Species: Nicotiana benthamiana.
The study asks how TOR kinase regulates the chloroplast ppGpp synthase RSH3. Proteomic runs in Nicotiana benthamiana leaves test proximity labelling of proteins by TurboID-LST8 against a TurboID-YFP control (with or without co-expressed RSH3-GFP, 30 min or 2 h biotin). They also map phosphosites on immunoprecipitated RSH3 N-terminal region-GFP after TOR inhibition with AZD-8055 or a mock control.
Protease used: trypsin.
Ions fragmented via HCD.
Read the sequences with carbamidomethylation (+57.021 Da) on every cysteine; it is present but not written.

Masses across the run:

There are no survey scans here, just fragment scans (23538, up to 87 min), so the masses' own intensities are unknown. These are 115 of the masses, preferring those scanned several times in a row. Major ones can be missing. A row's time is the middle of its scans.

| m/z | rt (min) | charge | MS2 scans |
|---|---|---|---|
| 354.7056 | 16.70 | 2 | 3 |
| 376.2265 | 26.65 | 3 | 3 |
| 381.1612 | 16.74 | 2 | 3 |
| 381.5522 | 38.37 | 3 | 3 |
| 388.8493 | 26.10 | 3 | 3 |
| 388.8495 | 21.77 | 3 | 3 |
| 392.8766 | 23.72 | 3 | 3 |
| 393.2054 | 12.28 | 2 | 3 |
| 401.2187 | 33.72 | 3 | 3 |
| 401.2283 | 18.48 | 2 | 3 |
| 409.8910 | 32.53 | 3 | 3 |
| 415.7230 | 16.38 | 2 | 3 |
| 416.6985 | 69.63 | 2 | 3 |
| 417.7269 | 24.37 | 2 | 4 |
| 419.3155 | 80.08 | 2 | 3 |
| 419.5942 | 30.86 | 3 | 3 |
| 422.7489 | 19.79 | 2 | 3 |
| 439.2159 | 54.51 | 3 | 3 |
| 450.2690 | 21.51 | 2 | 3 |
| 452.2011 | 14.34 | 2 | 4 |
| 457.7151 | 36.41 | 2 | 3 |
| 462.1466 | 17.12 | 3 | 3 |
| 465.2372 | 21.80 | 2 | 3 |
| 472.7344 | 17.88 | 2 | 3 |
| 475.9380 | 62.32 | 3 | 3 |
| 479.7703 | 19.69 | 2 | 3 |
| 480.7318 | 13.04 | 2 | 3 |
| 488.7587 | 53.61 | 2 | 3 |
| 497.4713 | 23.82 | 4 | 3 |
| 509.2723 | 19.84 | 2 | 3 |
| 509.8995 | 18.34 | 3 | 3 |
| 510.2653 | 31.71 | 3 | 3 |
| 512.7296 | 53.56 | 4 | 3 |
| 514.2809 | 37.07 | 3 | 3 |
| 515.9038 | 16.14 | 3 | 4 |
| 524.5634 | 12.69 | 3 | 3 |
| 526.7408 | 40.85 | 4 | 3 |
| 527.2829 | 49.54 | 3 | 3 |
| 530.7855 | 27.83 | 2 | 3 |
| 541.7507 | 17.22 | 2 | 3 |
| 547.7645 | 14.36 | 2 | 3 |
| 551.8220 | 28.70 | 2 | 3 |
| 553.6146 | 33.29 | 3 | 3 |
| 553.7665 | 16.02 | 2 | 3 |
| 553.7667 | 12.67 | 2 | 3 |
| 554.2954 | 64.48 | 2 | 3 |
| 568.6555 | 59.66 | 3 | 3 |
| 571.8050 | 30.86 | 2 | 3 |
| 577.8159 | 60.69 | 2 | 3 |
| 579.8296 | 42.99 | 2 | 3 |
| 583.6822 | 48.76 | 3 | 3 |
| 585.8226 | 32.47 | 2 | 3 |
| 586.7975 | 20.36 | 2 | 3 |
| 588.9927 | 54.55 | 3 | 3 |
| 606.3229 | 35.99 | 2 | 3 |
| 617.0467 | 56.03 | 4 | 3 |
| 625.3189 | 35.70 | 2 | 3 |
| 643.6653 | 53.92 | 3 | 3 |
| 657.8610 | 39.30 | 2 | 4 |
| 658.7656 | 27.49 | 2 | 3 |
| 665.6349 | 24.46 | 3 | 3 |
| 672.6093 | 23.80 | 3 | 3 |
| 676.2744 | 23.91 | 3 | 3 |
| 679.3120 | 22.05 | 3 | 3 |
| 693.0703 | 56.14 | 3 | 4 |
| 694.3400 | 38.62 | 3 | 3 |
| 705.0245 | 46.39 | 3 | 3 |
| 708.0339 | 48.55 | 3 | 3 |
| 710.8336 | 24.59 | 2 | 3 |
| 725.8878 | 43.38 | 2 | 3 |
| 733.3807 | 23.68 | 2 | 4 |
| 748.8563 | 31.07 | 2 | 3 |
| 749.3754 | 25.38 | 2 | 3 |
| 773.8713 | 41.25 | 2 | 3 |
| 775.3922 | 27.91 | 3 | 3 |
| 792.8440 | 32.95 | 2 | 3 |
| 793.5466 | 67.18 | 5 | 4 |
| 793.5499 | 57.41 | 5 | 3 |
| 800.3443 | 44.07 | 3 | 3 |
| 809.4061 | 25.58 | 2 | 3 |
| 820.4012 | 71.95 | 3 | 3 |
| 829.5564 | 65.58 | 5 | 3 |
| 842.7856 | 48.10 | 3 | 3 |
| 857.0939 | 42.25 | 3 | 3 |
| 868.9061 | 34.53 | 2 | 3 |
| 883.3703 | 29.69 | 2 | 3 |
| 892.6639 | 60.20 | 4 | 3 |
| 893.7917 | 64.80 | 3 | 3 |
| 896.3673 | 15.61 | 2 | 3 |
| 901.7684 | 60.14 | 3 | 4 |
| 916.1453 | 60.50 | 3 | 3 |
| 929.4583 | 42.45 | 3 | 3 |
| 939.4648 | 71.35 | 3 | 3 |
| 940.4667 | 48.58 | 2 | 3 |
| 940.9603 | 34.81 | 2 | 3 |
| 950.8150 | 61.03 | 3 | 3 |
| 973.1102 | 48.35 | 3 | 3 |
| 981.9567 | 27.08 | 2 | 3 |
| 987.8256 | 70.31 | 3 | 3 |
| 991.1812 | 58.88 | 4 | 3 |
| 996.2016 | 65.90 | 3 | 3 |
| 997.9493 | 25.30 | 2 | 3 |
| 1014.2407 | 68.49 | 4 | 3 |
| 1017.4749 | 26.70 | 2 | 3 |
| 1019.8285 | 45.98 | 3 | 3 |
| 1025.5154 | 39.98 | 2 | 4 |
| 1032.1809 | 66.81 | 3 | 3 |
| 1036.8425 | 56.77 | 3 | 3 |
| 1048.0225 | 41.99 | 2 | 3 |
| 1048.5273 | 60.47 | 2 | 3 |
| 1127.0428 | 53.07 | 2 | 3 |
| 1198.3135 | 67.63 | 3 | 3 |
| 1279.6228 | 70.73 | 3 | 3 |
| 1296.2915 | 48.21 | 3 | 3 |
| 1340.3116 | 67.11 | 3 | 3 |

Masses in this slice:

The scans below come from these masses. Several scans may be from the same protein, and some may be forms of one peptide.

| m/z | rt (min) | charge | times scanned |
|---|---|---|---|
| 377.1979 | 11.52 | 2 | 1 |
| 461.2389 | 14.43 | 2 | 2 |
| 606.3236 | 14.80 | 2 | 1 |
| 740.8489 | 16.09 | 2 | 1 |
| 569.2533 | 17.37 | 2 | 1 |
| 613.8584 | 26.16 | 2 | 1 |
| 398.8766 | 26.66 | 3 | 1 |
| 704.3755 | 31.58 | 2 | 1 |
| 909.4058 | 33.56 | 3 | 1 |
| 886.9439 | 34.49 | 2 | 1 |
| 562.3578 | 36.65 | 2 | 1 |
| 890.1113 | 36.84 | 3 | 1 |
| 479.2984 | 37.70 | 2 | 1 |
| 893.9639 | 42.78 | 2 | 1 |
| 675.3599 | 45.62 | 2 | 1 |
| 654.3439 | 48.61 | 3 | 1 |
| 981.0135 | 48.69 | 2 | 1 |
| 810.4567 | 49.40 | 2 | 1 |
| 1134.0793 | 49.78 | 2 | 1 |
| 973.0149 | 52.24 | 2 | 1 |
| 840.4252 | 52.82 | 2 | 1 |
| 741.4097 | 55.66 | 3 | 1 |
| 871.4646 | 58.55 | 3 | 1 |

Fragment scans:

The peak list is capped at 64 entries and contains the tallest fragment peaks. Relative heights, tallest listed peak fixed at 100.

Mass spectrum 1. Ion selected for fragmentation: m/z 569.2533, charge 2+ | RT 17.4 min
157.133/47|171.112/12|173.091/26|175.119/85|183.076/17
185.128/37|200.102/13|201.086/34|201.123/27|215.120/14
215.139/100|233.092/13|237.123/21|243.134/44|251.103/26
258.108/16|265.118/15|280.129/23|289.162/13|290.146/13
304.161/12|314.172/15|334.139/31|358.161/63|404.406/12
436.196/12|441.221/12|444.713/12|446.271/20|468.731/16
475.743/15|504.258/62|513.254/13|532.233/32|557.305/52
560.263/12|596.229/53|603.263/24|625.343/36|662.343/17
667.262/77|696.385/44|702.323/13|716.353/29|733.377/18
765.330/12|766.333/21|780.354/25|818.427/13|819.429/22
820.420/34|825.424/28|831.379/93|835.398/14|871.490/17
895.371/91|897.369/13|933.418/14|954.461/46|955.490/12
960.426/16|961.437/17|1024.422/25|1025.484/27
Explained peaks: 175.119 y1 | 289.162 y2 | 436.196 y3 | 596.229 y4 | 667.262 y5 | 334.139 y5 2+ | 780.354 y6 | 895.371 y7 | 1024.422 y8 | 243.134 b2 | 358.161 b3 | 702.323 b6 | 532.233 y4-CH4SO | 603.263 y5-CH4SO | 716.353 y6-CH4SO | 831.379 y7-CH4SO | 960.426 y8-CH4SO | 215.139 a2 | 961.437 y8-CH4SO isotope
Call: LEDLACM[Oxidation]NR (99%)
From: Protein TIC 214 (TIC214, Q3C1P6, Nicotiana sylvestris)

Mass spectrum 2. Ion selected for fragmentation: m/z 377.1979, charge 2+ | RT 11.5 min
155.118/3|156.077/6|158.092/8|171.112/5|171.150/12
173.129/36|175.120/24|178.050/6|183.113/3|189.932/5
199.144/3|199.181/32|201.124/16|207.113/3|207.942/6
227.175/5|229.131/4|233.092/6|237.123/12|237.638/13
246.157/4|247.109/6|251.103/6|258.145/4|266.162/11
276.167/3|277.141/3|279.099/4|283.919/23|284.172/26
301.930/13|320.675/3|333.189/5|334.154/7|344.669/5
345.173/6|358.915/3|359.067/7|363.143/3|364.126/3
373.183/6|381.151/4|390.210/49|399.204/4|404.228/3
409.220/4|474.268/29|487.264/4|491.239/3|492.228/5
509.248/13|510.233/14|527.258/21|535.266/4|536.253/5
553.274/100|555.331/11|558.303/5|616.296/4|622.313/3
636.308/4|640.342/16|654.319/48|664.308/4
Explained peaks: 175.120 y1 | 246.157 y2 | 333.189 y3 | 390.210 y4 | 553.274 y5 | 277.141 y5 2+ | 654.319 y6 | 201.124 b2 | 158.092 y1-NH3 | 229.131 y2-NH3 | 373.183 y4-NH3 | 535.266 y5-H2O | 536.253 y5-NH3 | 636.308 y6-H2O | 183.113 b2-H2O | 173.129 a2
Call: VTYGSAR (99%)
From: D-3-phosphoglycerate dehydrogenase (LOC104210880, A0A1U7UZI5, Nicotiana sylvestris)

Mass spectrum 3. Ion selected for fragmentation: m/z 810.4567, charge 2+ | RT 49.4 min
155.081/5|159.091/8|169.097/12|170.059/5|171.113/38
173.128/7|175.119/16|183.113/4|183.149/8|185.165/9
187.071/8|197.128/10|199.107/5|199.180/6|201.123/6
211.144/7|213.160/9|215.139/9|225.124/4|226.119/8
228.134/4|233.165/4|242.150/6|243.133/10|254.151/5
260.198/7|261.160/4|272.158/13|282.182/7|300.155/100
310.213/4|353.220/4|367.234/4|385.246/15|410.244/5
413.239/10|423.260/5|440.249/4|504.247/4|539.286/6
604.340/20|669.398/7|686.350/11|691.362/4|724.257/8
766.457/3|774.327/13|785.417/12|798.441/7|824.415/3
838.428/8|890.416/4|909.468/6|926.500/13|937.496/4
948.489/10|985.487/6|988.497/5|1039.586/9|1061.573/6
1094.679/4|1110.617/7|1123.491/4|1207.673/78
Explained peaks: 260.198 y2 | 423.260 y3 | 669.398 y5 | 798.441 y6 | 926.500 y7 | 1039.586 y8 | 1110.617 y9 | 1207.673 y10 | 604.340 y10 2+ | 171.113 b2 | 300.155 b3 | 413.239 b4 | 909.468 y7-NH3 | 272.158 a3 | 385.246 a4 | 169.097 int PA | 183.149 int IP-CO | 187.071 int GE | 211.144 int IP | 215.139 int EI-CO | 225.124 int EI-H2O | 242.150 int IQ | 243.133 int EI | 282.182 int IPA | 504.247 int QEFV | 539.286 int PAIQE | 686.350 int PAIQEF
Call: IGEIPAIQEFVYLK (99%)
From: D-3-phosphoglycerate dehydrogenase (LOC104210880, A0A1U7UZI5, Nicotiana sylvestris)

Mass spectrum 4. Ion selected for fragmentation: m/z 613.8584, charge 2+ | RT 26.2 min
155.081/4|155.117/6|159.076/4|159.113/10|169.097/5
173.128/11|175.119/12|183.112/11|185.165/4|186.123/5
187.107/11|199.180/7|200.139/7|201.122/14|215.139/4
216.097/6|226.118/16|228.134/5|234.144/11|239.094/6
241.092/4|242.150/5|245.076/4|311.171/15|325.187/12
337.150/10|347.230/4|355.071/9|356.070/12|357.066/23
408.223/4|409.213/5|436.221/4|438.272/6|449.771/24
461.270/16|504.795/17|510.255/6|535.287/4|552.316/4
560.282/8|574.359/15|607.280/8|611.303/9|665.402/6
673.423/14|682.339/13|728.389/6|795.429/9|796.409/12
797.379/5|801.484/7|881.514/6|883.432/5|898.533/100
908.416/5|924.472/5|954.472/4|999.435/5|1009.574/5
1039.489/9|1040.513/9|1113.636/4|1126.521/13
Explained peaks: 234.144 y2 | 347.230 y3 | 461.270 y4 | 574.359 y5 | 673.423 y6 | 801.484 y7 | 898.533 y8 | 449.771 y8 2+ | 1113.636 y10 | 201.122 b2 | 881.514 y8-NH3 | 1009.574 y9-NH3 | 504.795 y9-H2O 2+ | 183.112 b2-H2O | 311.171 b3-H2O | 408.223 b4-H2O | 409.213 b4-NH3 | 173.128 a2 | 200.139 int QV-CO | 216.097 int SQ | 226.118 int QP | 228.134 int QV | 325.187 int PQV | 438.272 int PQVI | 552.316 int PQVIN
Call: LSQPQVINLSK (99%)
From: Protein TIC 214 (TIC214, Q3C1P6, Nicotiana sylvestris)

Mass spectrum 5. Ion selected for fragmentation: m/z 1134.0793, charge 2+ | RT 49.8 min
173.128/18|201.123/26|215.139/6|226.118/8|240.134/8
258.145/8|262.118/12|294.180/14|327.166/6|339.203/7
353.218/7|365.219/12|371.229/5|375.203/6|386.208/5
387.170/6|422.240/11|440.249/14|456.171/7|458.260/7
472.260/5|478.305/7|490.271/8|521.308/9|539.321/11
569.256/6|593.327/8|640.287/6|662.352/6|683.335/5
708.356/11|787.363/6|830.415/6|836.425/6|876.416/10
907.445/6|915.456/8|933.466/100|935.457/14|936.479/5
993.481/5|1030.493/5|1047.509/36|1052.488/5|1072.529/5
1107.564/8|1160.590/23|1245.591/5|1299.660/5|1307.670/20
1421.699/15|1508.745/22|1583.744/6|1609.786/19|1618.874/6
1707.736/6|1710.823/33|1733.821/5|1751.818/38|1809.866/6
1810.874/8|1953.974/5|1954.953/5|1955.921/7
Explained peaks: 294.180 y2 | 365.219 y3 | 478.305 y4 | 593.327 y5 | 708.356 y6 | 836.425 y7 | 933.466 y8 | 1047.509 y9 | 1160.590 y10 | 1307.670 y11 | 1421.699 y12 | 1508.745 y13 | 1609.786 y14 | 1710.823 y15 | 1953.974 y18 | 201.123 b2 | 371.229 b4 | 458.260 b5 | 1107.564 b11 | 915.456 y8-H2O | 1030.493 y9-NH3 | 353.218 b4-H2O | 440.249 b5-H2O | 539.321 b6-H2O | 173.128 a2 | 226.118 int PQ | 240.134 int LGS-H2O | 258.145 int LGS | 262.118 int NF | 375.203 int NFL | 456.171 int PQDD | 569.256 int PQDDL
Call: SILGSVTTSNFLNPQDDLAFK (99%)
From: Protein TOC75-3, chloroplastic (LOC104228787, A0A1U7WM21, Nicotiana sylvestris)

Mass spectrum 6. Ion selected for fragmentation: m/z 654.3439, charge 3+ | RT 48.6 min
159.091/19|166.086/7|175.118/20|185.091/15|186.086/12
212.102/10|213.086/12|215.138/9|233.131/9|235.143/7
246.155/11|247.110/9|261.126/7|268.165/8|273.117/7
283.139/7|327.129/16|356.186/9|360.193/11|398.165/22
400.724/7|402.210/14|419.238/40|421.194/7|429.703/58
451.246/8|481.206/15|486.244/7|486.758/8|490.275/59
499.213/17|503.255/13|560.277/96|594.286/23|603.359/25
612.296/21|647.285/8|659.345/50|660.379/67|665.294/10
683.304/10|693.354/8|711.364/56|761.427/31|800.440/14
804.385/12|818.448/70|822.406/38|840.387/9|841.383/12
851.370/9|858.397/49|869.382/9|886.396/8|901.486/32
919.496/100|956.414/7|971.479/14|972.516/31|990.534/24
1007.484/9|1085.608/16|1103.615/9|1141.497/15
Explained peaks: 175.118 y1 | 419.238 y3 | 490.275 y4 | 603.359 y5 | 660.379 y6 | 761.427 y7 | 818.448 y8 | 919.496 y9 | 990.534 y10 | 1103.615 y11 | 213.086 b2 | 327.129 b3 | 398.165 b4 | 499.213 b5 | 612.296 b6 | 711.364 b7 | 858.397 b8 | 971.479 b9 | 402.210 y3-NH3 | 800.440 y8-H2O | 400.724 y8-H2O 2+ | 901.486 y9-H2O | 451.246 y9-H2O 2+ | 972.516 y10-H2O | 1085.608 y11-H2O | 481.206 b5-H2O | 594.286 b6-H2O | 693.354 b7-H2O | 840.387 b8-H2O | 185.091 a2 | 186.086 int NA | 212.102 int PN | 215.138 int TI | 233.131 int M[Oxidation]L-CO | 247.110 int VM[Oxidation] | 261.126 int M[Oxidation]L | 283.139 int PNA | 360.193 int IVM[Oxidation]
Call: DPNATIVM[Oxidation]LATGTGIAPFR (98%)
From: a variant or close relative of Ferredoxin--NADP reductase, chloroplastic (LOC104241035, A0A1U7XQ91, Nicotiana sylvestris)

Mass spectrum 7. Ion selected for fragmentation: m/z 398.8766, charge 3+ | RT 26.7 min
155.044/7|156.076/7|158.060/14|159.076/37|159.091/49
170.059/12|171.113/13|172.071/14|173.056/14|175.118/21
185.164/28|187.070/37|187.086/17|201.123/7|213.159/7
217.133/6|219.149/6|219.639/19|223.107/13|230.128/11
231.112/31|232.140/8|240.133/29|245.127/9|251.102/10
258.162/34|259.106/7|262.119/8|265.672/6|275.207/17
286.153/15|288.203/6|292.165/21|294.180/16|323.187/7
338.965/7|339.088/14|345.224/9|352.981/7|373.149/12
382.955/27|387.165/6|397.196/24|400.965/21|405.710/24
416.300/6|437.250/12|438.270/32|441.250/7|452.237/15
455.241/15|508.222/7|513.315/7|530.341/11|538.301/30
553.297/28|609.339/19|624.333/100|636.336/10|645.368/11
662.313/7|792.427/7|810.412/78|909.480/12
Explained peaks: 275.207 y2 | 438.270 y3 | 219.639 y3 2+ | 553.297 y4 | 624.333 y5 | 810.412 y6 | 405.710 y6 2+ | 909.480 y7 | 455.241 y7 2+ | 173.056 b2 | 397.196 y6-NH3 2+ | 155.044 b2-H2O | 373.149 int WAD | 159.091 W immonium
Call: DGIVWADYKK (99%)
From: Ferredoxin--NADP reductase, chloroplastic (LOC104241035, A0A1U7XQ91, Nicotiana sylvestris)

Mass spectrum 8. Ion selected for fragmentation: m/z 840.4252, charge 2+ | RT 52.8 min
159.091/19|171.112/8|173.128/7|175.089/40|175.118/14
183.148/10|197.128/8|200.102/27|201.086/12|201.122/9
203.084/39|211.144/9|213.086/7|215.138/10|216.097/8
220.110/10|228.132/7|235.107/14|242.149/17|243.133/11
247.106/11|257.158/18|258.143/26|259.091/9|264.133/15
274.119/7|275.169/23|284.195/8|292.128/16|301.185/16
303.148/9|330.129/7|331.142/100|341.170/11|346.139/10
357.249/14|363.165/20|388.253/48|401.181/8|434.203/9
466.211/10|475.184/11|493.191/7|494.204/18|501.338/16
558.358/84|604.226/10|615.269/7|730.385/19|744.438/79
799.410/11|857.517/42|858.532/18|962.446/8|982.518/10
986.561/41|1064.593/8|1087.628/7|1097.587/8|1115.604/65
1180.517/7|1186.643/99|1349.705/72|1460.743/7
Explained peaks: 275.169 y2 | 388.253 y3 | 501.338 y4 | 558.358 y5 | 744.438 y6 | 857.517 y7 | 986.561 y8 | 1115.604 y9 | 1186.643 y10 | 1349.705 y11 | 203.084 b2 | 331.142 b3 | 494.204 b4 | 257.158 y2-H2O | 258.143 y2-NH3 | 1097.587 y9-H2O | 1460.743 y12-NH3 | 730.385 y12-H2O 2+ | 175.089 a2 | 303.148 a3 | 466.211 a4 | 171.112 int GL | 200.102 int AQ | 201.086 int AE | 215.138 int EL-CO | 235.107 int YA | 242.149 int LQ | 243.133 int EL | 259.091 int EE | 264.133 int QY-CO | 284.195 int GLL | 292.128 int QY | 330.129 int AEE | 363.165 int AQY | 434.203 int AQYA | 493.191 int YAEE | 159.091 W immonium
Call: MAQYAEELWGLLQK (99%)
From: Ferredoxin--NADP reductase, chloroplastic (LOC104241035, A0A1U7XQ91, Nicotiana sylvestris)

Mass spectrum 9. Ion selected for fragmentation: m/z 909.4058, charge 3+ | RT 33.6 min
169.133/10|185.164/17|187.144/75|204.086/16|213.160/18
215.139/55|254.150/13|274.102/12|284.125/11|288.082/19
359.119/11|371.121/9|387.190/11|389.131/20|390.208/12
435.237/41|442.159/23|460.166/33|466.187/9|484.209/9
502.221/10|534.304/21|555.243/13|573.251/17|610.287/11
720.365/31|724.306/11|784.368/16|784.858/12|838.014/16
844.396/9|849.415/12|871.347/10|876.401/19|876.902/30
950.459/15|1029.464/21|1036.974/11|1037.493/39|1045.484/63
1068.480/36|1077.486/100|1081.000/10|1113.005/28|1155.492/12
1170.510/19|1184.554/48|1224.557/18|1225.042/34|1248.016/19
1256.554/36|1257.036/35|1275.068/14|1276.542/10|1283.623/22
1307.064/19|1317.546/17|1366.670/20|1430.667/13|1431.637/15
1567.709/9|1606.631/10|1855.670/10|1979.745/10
Explained peaks: 435.237 y3 | 534.304 y4 | 720.365 y6 | 849.415 y7 | 950.459 y8 | 1037.493 y9 | 1184.554 y10 | 1283.623 y11 | 1430.667 y12 | 1567.709 y13 | 784.368 y13 2+ | 1077.486 y18 2+ | 1113.005 y19 2+ | 1170.510 y20 2+ | 1256.554 y22 2+ | 1307.064 y23 2+ | 215.139 b2 | 387.190 b4 | 502.221 b5 | 573.251 b6 | 1276.542 b23 2+ | 1366.670 y12-CH4SO | 1045.484 y18-CH4SO 2+ | 1068.480 y18-H2O 2+ | 1081.000 y19-CH4SO 2+ | 1248.016 y22-NH3 2+ | 1275.068 y23-CH4SO 2+ | 254.150 b3-H2O | 484.209 b5-H2O | 555.243 b6-H2O | 187.144 a2 | 274.102 int TGD | 288.082 int GDD | 359.119 int GDDA | 389.131 int TGDD | 724.306 int P[Oxidation]GETWH
Call: ITGDDAP[Oxidation]GETWHM[Oxidation]VFSTEGEVPYR (35%) or ITGDDAPGETW[Oxidation]HM[Oxidation]VFSTEGEVPYR (35%)
Too few site-determining ions to place the modification firmly.
From: Ferredoxin--NADP reductase, chloroplastic (LOC104241035, A0A1U7XQ91, Nicotiana sylvestris), if the peptide is right

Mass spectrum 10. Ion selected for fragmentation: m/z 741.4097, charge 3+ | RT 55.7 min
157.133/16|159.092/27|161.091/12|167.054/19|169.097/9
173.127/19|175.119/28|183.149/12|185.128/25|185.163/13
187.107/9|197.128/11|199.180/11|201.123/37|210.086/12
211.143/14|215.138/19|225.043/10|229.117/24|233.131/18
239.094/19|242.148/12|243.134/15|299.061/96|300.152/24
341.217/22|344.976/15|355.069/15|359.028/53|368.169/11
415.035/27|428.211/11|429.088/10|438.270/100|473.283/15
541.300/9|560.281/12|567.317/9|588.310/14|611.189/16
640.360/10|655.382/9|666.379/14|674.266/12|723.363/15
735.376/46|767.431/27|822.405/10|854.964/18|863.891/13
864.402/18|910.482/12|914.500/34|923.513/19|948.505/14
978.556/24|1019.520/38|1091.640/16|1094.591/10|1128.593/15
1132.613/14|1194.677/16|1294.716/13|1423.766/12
Explained peaks: 341.217 y3 | 438.270 y4 | 567.317 y5 | 666.379 y6 | 767.431 y7 | 914.500 y8 | 1128.593 y10 | 185.128 b2 | 300.152 b3 | 428.211 b5 | 541.300 b6 | 640.360 b7 | 910.482 b10 | 1294.716 y12-H2O | 157.133 a2 | 242.148 int AGI
Call: ALDAGIVAQAALDVFTVEPPPK (99%)
From: D-3-phosphoglycerate dehydrogenase (LOC104210880, A0A1U7UZI5, Nicotiana sylvestris)

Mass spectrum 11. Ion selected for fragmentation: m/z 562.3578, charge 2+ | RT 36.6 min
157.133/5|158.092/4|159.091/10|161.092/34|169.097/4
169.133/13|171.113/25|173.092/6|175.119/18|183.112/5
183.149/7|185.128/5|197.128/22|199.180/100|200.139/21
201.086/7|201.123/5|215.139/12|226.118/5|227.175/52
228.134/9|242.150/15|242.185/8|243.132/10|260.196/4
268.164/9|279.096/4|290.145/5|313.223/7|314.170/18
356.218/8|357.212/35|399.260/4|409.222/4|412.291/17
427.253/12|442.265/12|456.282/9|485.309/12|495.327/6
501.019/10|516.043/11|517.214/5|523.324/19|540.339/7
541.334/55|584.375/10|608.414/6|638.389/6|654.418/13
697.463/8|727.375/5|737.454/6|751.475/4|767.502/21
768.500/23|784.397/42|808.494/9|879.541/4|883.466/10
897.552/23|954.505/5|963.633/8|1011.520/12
Explained peaks: 161.092 y2 | 357.212 y4 | 456.282 y5 | 584.375 y6 | 697.463 y7 | 768.500 y8 | 897.552 y9 | 227.175 b2 | 356.218 b3 | 427.253 b4 | 540.339 b5 | 767.502 b7 | 963.633 b9 | 242.150 y3-H2O | 751.475 y8-NH3 | 879.541 y9-H2O | 199.180 a2 | 399.260 a4 | 157.133 int AL-CO | 169.133 int VP-CO | 171.113 int VA | 173.092 int EA-CO | 185.128 int AL | 197.128 int VP | 201.086 int EA | 215.139 int LE-CO | 242.185 int LK | 243.132 int LE | 268.164 int PVA | 313.223 int ALK | 314.170 int LEA | 412.291 int ALKV | 442.265 int EALK
Call: ILEALKVPVAA (99%)
From: Chloroplast stem-loop binding protein of 41 kDa a, chloroplastic (LOC104242851, A0A1U7YBU4, Nicotiana sylvestris)

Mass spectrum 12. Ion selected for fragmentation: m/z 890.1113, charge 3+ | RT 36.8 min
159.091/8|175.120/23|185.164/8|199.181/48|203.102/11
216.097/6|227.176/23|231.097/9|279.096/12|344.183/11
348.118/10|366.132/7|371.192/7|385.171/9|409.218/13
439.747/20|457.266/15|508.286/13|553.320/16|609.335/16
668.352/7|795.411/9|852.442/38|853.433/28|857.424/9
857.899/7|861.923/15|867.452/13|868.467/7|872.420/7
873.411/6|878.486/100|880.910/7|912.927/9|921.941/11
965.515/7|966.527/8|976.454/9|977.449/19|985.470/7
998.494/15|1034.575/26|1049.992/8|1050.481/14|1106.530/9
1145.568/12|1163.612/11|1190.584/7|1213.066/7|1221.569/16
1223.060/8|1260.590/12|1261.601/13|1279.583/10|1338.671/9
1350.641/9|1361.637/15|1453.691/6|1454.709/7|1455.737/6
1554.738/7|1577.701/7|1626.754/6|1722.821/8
Explained peaks: 175.120 y1 | 553.320 y4 | 668.352 y5 | 878.486 y7 | 439.747 y7 2+ | 1034.575 y9 | 1163.612 y10 | 857.424 y15 2+ | 985.470 y17 2+ | 1049.992 y18 2+ | 1106.530 y19 2+ | 1221.569 y21 2+ | 227.176 b2 | 457.266 b4 | 912.927 y16-NH3 2+ | 976.454 y17-H2O 2+ | 1213.066 y21-NH3 2+ | 199.181 a2 | 203.102 int TE-CO | 216.097 int QS | 231.097 int TE | 279.096 int DY | 344.183 int ITE | 371.192 int LEQ
Call: LITELEQQSGDYQEGVPLDHQIR (99%)
From: Protein TIC 214 (TIC214, Q3C1P6, Nicotiana sylvestris)

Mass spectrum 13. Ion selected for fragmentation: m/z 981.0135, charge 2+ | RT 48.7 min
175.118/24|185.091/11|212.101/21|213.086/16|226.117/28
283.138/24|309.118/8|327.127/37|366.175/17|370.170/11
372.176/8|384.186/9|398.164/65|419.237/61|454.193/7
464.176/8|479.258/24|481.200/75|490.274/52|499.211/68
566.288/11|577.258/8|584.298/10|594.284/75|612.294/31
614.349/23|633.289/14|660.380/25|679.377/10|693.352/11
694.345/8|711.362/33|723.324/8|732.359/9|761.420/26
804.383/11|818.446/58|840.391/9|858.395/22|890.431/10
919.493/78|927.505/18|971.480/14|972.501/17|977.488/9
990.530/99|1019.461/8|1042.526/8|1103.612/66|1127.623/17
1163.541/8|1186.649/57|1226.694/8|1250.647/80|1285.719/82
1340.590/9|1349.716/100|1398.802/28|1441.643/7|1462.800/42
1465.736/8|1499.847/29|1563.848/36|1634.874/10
Same neutral mass as scan 6, in a different charge state and at about the same time. Shared peaks include that scan's y3, y4, y6, y7, y8, y9, y10 and y11.
Explained peaks: 175.118 y1 | 419.237 y3 | 490.274 y4 | 660.380 y6 | 761.420 y7 | 818.446 y8 | 919.493 y9 | 990.530 y10 | 1103.612 y11 | 1250.647 y12 | 1349.716 y13 | 1462.800 y14 | 1563.848 y15 | 1634.874 y16 | 213.086 b2 | 327.127 b3 | 398.164 b4 | 499.211 b5 | 612.294 b6 | 711.362 b7 | 858.395 b8 | 971.480 b9 | 1042.526 b10 | 1186.649 y12-CH4SO | 1285.719 y13-CH4SO | 1398.802 y14-CH4SO | 1499.847 y15-CH4SO | 309.118 b3-H2O | 481.200 b5-H2O | 594.284 b6-H2O | 693.352 b7-H2O | 840.391 b8-H2O | 185.091 a2 | 370.170 a4 | 584.298 a6 | 212.101 int PN | 283.138 int PNA | 384.186 int PNAT
Call: DPNATIVM[Oxidation]LATGTGIAPFR (99%)
From: a variant or close relative of Ferredoxin--NADP reductase, chloroplastic (LOC104241035, A0A1U7XQ91, Nicotiana sylvestris)

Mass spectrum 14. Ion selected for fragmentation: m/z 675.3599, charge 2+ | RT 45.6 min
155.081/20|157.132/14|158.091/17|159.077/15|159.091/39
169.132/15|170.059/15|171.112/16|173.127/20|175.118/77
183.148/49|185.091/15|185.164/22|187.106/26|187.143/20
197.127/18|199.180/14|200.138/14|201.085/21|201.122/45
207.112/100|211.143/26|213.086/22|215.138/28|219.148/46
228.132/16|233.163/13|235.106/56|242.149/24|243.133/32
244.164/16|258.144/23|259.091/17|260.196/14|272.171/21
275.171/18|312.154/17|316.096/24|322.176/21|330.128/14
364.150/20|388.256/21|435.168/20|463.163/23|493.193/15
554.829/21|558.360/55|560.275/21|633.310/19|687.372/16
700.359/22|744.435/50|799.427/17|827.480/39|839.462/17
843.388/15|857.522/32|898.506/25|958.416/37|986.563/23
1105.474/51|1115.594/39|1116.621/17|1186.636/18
Compared with scan 8, the neutral mass is about 330.13 Da lighter. Recurring here: scan 8's y2, y3, y5, y6, y7, y8, y9 and y10.
Explained peaks: 275.171 y2 | 388.256 y3 | 558.360 y5 | 744.435 y6 | 857.522 y7 | 986.563 y8 | 1115.594 y9 | 1186.636 y10 | 235.106 b2 | 364.150 b3 | 493.193 b4 | 258.144 y2-NH3 | 207.112 a2 | 330.128 int AEE | 159.091 W immonium
Call: YAEELWGLLQK (99%)
From: Ferredoxin--NADP reductase, chloroplastic (LOC104241035, A0A1U7XQ91, Nicotiana sylvestris)

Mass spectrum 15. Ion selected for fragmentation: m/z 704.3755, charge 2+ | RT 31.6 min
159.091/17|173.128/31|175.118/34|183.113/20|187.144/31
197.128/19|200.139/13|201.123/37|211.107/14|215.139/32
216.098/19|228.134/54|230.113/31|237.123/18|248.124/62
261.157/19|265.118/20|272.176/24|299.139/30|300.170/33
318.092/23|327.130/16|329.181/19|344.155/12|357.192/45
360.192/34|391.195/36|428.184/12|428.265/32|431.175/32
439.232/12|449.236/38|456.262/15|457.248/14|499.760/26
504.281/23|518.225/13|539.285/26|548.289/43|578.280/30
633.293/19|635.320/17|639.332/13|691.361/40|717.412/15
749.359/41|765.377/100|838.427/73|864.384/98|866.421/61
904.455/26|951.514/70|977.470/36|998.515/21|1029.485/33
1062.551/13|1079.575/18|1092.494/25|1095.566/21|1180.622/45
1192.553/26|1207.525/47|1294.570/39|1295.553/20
Explained peaks: 261.157 y2 | 449.236 y4 | 578.280 y5 | 691.361 y6 | 838.427 y7 | 951.514 y8 | 1079.575 y9 | 1180.622 y10 | 228.134 b2 | 329.181 b3 | 457.248 b4 | 1062.551 y9-NH3 | 639.332 y11-NH3 2+ | 211.107 b2-NH3 | 439.232 b4-H2O | 200.139 a2 | 344.155 int NTQ
Call: INTQLFLESTNK (99%)
From: Protein TIC 214 (TIC214, Q3C1P6, Nicotiana sylvestris)
Another precursor seems to contribute: LTYYTPEYQTK, 2+, precursor 703.85. Ions: 215.139 b2 | 539.285 y4 | 765.377 y6 | 866.421 y7 | 1029.485 y8 | 1192.553 y9

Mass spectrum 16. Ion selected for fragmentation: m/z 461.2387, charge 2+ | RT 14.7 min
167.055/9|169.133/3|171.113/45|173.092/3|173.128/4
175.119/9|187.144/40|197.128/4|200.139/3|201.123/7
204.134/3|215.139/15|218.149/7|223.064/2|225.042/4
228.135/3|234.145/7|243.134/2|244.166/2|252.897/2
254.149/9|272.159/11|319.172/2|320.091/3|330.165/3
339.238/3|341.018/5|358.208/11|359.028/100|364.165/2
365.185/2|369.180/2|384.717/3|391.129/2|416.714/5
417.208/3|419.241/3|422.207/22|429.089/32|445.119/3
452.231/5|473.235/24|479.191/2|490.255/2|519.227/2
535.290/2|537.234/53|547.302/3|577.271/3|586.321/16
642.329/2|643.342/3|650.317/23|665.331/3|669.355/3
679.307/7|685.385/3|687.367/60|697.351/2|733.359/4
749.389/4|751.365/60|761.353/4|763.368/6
Explained peaks: 218.149 y2 | 365.185 y3 | 422.207 y4 | 537.234 y5 | 650.317 y6 | 751.365 y7 | 171.113 b2 | 272.159 b3 | 200.139 y2-H2O | 201.123 y2-NH3 | 358.208 y4-CH4SO | 473.235 y5-CH4SO | 519.227 y5-H2O | 586.321 y6-CH4SO | 687.367 y7-CH4SO | 733.359 y7-H2O | 416.714 y8-H2O 2+ | 417.208 y8-NH3 2+ | 254.149 b3-H2O | 244.166 a3 | 452.231 precursor-H2O 2+ | 320.091 int DGM[Oxidation] | 330.165 int TLD | 391.129 int DGM[Oxidation]A
Call: AVTLDGM[Oxidation]AK (99%)
From: Chloroplast stem-loop binding protein of 41 kDa a, chloroplastic (LOC104242851, A0A1U7YBU4, Nicotiana sylvestris)

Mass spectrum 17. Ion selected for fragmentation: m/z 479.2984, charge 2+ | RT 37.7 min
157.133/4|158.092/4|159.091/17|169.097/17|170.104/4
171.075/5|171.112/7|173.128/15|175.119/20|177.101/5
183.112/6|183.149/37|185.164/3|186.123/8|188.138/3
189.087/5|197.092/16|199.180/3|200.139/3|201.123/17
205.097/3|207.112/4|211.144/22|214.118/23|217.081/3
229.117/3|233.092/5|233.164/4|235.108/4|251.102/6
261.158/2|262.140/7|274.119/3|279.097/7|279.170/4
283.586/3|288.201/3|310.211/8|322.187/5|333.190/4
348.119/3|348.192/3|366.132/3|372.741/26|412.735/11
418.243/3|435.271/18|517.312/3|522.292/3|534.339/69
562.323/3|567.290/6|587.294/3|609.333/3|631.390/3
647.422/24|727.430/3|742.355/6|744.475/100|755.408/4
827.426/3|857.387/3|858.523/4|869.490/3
Explained peaks: 175.119 y1 | 322.187 y2 | 435.271 y3 | 534.339 y4 | 647.422 y5 | 744.475 y6 | 372.741 y6 2+ | 858.523 y7 | 214.118 b2 | 158.092 y1-NH3 | 418.243 y3-NH3 | 517.312 y4-NH3 | 197.092 b2-NH3 | 186.123 a2 | 183.149 int PI-CO | 211.144 int PI | 233.164 int LF-CO | 261.158 int LF | 310.211 int PIV
Call: VNPIVLFR (99%)
From: Protein TIC 214 (TIC214, Q3C1P6, Nicotiana sylvestris)

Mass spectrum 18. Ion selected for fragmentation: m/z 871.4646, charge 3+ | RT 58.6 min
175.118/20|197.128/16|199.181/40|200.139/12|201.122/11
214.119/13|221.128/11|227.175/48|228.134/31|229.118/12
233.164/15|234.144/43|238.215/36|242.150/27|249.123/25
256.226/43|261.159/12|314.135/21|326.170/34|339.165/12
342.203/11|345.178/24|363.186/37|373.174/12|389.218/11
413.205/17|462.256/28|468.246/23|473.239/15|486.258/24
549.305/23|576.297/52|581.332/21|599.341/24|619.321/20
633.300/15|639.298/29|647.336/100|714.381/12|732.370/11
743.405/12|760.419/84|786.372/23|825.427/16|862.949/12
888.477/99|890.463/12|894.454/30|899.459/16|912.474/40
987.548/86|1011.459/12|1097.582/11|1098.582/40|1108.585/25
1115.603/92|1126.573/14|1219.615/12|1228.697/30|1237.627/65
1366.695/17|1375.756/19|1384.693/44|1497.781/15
Explained peaks: 234.144 y2 | 363.186 y3 | 462.256 y4 | 576.297 y5 | 647.336 y6 | 760.419 y7 | 888.477 y8 | 987.548 y9 | 1115.603 y10 | 1228.697 y11 | 1375.756 y12 | 227.175 b2 | 599.341 b6 | 825.427 b8 | 912.474 b9 | 1108.585 b11 | 1237.627 b12 | 1384.693 b13 | 1497.781 b14 | 345.178 y3-H2O | 1097.582 y10-H2O | 1098.582 y10-NH3 | 549.305 y10-H2O 2+ | 581.332 b6-H2O | 894.454 b9-H2O | 1219.615 b12-H2O | 1366.695 b13-H2O | 199.181 a2 | 197.128 int PV | 200.139 int QV-CO | 201.122 int LD-CO | 214.119 int NV | 228.134 int QV | 229.118 int LD | 233.164 int FI-CO | 242.150 int IQ | 261.159 int FI | 314.135 int SPE | 326.170 int PVE | 342.203 int LLD | 389.218 int FIQ | 413.205 int ESPV | 473.239 int PVEF | 639.298 int PESPVE | 714.381 int PVEFIQ
Call: ILLDGSPESPVEFIQVQIANVESK (99%)
From: D-3-phosphoglycerate dehydrogenase (LOC104210880, A0A1U7UZI5, Nicotiana sylvestris)

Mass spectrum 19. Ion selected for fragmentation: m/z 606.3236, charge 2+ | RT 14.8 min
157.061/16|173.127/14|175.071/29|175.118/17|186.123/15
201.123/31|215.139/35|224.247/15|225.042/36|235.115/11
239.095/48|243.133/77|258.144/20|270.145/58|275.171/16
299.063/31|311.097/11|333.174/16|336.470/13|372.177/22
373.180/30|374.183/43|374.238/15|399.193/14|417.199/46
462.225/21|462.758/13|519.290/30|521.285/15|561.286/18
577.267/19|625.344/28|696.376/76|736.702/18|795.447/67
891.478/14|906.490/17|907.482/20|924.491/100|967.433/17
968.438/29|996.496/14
Explained peaks: 275.171 y2 | 374.238 y3 | 625.344 y5 | 696.376 y6 | 795.447 y7 | 924.491 y8 | 519.290 y9 2+ | 175.071 b2 | 417.199 b4 | 258.144 y2-NH3 | 906.490 y8-H2O | 157.061 b2-H2O | 270.145 b3-H2O | 399.193 b4-H2O | 173.127 int SI-CO | 201.123 int SI | 215.139 int IE-CO | 243.133 int IE
Call: SSIEVANHVQK (99%)
From: Glycerol-3-phosphate 2-O-acyltransferase 4-like (LOC104243693, A0A1U7YDB2, Nicotiana sylvestris)

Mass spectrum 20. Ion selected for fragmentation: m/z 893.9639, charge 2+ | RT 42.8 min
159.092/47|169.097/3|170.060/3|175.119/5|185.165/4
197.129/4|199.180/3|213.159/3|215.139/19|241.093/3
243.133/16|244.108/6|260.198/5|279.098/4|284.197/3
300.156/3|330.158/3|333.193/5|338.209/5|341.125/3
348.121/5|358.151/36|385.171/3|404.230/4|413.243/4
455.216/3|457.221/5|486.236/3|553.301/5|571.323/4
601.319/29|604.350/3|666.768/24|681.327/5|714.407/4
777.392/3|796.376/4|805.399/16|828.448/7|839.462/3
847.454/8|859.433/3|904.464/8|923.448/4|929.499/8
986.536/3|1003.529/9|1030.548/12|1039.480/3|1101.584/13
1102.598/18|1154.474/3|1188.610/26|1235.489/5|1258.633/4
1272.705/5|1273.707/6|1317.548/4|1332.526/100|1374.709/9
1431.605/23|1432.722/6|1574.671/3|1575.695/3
Explained peaks: 260.198 y2 | 601.319 y5 | 714.407 y6 | 828.448 y7 | 929.499 y8 | 1030.548 y9 | 1101.584 y10 | 1188.610 y11 | 1374.709 y12 | 243.133 b2 | 413.243 b4 | 338.209 b3-H2O | 215.139 a2 | 284.197 int ILG | 455.216 int LPED | 159.092 W immonium
Call: EILGWSATTNLPEDLK (99%)
From: Chloroplast stem-loop binding protein of 41 kDa a, chloroplastic (LOC104242851, A0A1U7YBU4, Nicotiana sylvestris)

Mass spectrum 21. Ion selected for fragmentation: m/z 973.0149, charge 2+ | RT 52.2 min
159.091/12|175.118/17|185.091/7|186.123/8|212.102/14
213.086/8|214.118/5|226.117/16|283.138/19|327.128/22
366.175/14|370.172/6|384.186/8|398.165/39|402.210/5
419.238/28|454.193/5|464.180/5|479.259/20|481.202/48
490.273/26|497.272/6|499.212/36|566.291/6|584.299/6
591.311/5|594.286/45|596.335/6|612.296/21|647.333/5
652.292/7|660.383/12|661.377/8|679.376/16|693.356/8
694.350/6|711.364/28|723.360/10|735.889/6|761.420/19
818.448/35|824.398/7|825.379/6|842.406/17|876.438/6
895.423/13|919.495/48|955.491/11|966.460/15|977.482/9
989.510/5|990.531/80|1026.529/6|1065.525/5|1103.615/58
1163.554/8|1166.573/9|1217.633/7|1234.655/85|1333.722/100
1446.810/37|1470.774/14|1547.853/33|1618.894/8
Compared with scan 6, this peptide measures about 15.99 Da lighter. The peaks in common include scan 6's y3, y4, y6, y7, y8, y9, y10 and y11. Shifted by that mass: scan 6's b8 to 842.406, b9 to 955.491.
Explained peaks: 175.118 y1 | 419.238 y3 | 490.273 y4 | 660.383 y6 | 761.420 y7 | 818.448 y8 | 919.495 y9 | 990.531 y10 | 1103.615 y11 | 1234.655 y12 | 1333.722 y13 | 1446.810 y14 | 1547.853 y15 | 1618.894 y16 | 213.086 b2 | 327.128 b3 | 398.165 b4 | 499.212 b5 | 612.296 b6 | 711.364 b7 | 842.406 b8 | 955.491 b9 | 1026.529 b10 | 402.210 y3-NH3 | 1217.633 y12-NH3 | 481.202 b5-H2O | 594.286 b6-H2O | 693.356 b7-H2O | 824.398 b8-H2O | 825.379 b8-NH3 | 1166.573 b12-H2O | 185.091 a2 | 370.172 a4 | 584.299 a6 | 212.102 int PN | 283.138 int PNA | 384.186 int PNAT | 497.272 int PNATI | 596.335 int PNATIV
Call: DPNATIVMLATGTGIAPFR (99%)
From: a variant or close relative of Ferredoxin--NADP reductase, chloroplastic (LOC104241035, A0A1U7XQ91, Nicotiana sylvestris)

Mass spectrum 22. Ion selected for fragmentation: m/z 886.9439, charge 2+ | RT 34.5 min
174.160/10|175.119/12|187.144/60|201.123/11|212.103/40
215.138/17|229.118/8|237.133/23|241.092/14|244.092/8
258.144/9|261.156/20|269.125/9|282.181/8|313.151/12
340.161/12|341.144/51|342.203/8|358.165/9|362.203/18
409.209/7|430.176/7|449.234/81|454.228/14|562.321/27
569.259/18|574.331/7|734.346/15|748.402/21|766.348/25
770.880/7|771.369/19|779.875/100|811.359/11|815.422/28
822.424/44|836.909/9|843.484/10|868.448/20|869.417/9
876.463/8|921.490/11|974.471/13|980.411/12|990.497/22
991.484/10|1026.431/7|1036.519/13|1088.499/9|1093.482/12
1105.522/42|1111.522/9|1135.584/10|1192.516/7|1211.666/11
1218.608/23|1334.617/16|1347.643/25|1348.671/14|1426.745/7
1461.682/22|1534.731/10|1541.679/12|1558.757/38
Explained peaks: 261.156 y2 | 362.203 y3 | 449.234 y4 | 562.321 y5 | 748.402 y6 | 876.463 y7 | 990.497 y8 | 1105.522 y9 | 1218.608 y10 | 1347.643 y11 | 1461.682 y12 | 1558.757 y13 | 779.875 y13 2+ | 215.138 b2 | 1088.499 y9-NH3 | 770.880 y13-H2O 2+ | 771.369 y13-NH3 2+ | 409.209 b4-NH3 | 766.348 b7-NH3 | 187.144 a2 | 201.123 int IS | 212.103 int PN | 229.118 int LD | 244.092 int NE | 341.144 int PNE | 454.228 int LPNE | 569.259 int PNELD
Call: TLPNELDNQWISTNK (99%)
From: Protein TIC 214 (TIC214, Q3C1P6, Nicotiana sylvestris)

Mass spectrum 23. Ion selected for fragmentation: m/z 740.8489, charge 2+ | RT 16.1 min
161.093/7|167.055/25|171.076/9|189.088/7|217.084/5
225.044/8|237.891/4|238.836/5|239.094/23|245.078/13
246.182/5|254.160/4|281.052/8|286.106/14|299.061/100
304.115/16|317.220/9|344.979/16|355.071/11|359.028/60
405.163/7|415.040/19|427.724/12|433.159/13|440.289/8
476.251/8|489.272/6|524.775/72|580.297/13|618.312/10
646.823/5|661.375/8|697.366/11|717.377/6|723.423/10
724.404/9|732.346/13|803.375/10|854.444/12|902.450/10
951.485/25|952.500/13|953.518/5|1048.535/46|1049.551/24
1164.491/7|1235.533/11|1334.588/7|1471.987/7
Explained peaks: 246.182 y2 | 317.220 y3 | 489.272 y5 | 618.312 y6 | 717.377 y7 | 854.444 y8 | 427.724 y8 2+ | 951.485 y9 | 476.251 y9 2+ | 1048.535 y10 | 524.775 y10 2+ | 189.088 b2 | 304.115 b3 | 433.159 b4 | 1164.491 b11 | 1235.533 b12 | 1334.588 b13 | 580.297 y11-H2O 2+ | 171.076 b2-H2O | 286.106 b3-H2O | 161.093 a2 | 405.163 a4 | 732.346 precursor-NH3 2+ | 217.084 int TD | 245.078 int DE
Call: STDEPPHVEGDAVK (99%)
From: Chloroplast stem-loop binding protein of 41 kDa a, chloroplastic (LOC104242851, A0A1U7YBU4, Nicotiana sylvestris)

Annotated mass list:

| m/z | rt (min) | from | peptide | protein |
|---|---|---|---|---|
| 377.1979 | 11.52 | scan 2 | VTYGSAR | D-3-phosphoglycerate dehydrogenase (A0A1U7UZI5) |
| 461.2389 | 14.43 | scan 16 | AVTLDGM[Oxidation]AK | Chloroplast stem-loop binding protein of 41 kDa a, chloroplastic (A0A1U7YBU4) |
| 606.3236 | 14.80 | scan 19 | SSIEVANHVQK | Glycerol-3-phosphate 2-O-acyltransferase 4-like (A0A1U7YDB2) |
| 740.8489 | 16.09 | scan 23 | STDEPPHVEGDAVK | Chloroplast stem-loop binding protein of 41 kDa a, chloroplastic (A0A1U7YBU4) |
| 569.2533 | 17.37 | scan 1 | LEDLACM[Oxidation]NR | TIC214 |
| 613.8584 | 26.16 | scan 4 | LSQPQVINLSK | TIC214 |
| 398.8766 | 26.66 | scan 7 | DGIVWADYKK | Ferredoxin--NADP reductase, chloroplastic (A0A1U7XQ91) |
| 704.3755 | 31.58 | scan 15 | INTQLFLESTNK | TIC214 |
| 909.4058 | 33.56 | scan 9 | ITGDDAP[Oxidation]GETWHM[Oxidation]VFSTEGEVPYR (only a guess) | Ferredoxin--NADP reductase, chloroplastic (A0A1U7XQ91), if the peptide is right |
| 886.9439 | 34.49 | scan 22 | TLPNELDNQWISTNK | TIC214 |
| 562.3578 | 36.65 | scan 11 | ILEALKVPVAA | Chloroplast stem-loop binding protein of 41 kDa a, chloroplastic (A0A1U7YBU4) |
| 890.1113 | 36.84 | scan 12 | LITELEQQSGDYQEGVPLDHQIR | TIC214 |
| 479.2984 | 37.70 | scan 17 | VNPIVLFR | TIC214 |
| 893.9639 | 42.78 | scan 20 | EILGWSATTNLPEDLK | Chloroplast stem-loop binding protein of 41 kDa a, chloroplastic (A0A1U7YBU4) |
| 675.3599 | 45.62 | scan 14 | YAEELWGLLQK | Ferredoxin--NADP reductase, chloroplastic (A0A1U7XQ91) |
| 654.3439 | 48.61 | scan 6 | DPNATIVM[Oxidation]LATGTGIAPFR | a variant or close relative of Ferredoxin--NADP reductase, chloroplastic (A0A1U7XQ91) |
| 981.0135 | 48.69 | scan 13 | DPNATIVM[Oxidation]LATGTGIAPFR | a variant or close relative of Ferredoxin--NADP reductase, chloroplastic (A0A1U7XQ91) |
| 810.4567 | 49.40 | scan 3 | IGEIPAIQEFVYLK | D-3-phosphoglycerate dehydrogenase (A0A1U7UZI5) |
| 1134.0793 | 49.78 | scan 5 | SILGSVTTSNFLNPQDDLAFK | Protein TOC75-3, chloroplastic (A0A1U7WM21) |
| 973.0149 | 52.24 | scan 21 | DPNATIVMLATGTGIAPFR | a variant or close relative of Ferredoxin--NADP reductase, chloroplastic (A0A1U7XQ91) |
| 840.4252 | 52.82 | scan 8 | MAQYAEELWGLLQK | Ferredoxin--NADP reductase, chloroplastic (A0A1U7XQ91) |
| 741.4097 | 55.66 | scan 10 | ALDAGIVAQAALDVFTVEPPPK | D-3-phosphoglycerate dehydrogenase (A0A1U7UZI5) |
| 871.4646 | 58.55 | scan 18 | ILLDGSPESPVEFIQVQIANVESK | D-3-phosphoglycerate dehydrogenase (A0A1U7UZI5) |

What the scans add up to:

- Scans 1, 4, 12, 15, 17 and 22: 6 peptides of Protein TIC 214 (TIC214, Q3C1P6, Nicotiana sylvestris). These scans cover residues 454-468, 660-682, 1030-1037, 1169-1180, 1238-1248 and 1868-1876 of its 1901 residues.
- Scans 2, 3, 10 and 18: 4 peptides of D-3-phosphoglycerate dehydrogenase (LOC104210880, A0A1U7UZI5, Nicotiana sylvestris). These scans cover residues 298-319, 409-415, 463-486 and 584-597 of its 598 residues.
- Scans 6, 7, 8, 13, 14 and 21: 4 peptides of Ferredoxin--NADP reductase, chloroplastic (LOC104241035, A0A1U7XQ91, Nicotiana sylvestris) or of its close relatives. Scan 9 may belong here too.
- Scans 11, 16, 20 and 23: 4 peptides of Chloroplast stem-loop binding protein of 41 kDa a, chloroplastic (LOC104242851, A0A1U7YBU4, Nicotiana sylvestris). These scans cover residues 194-207, 301-309, 353-368 and 392-402 of its 402 residues.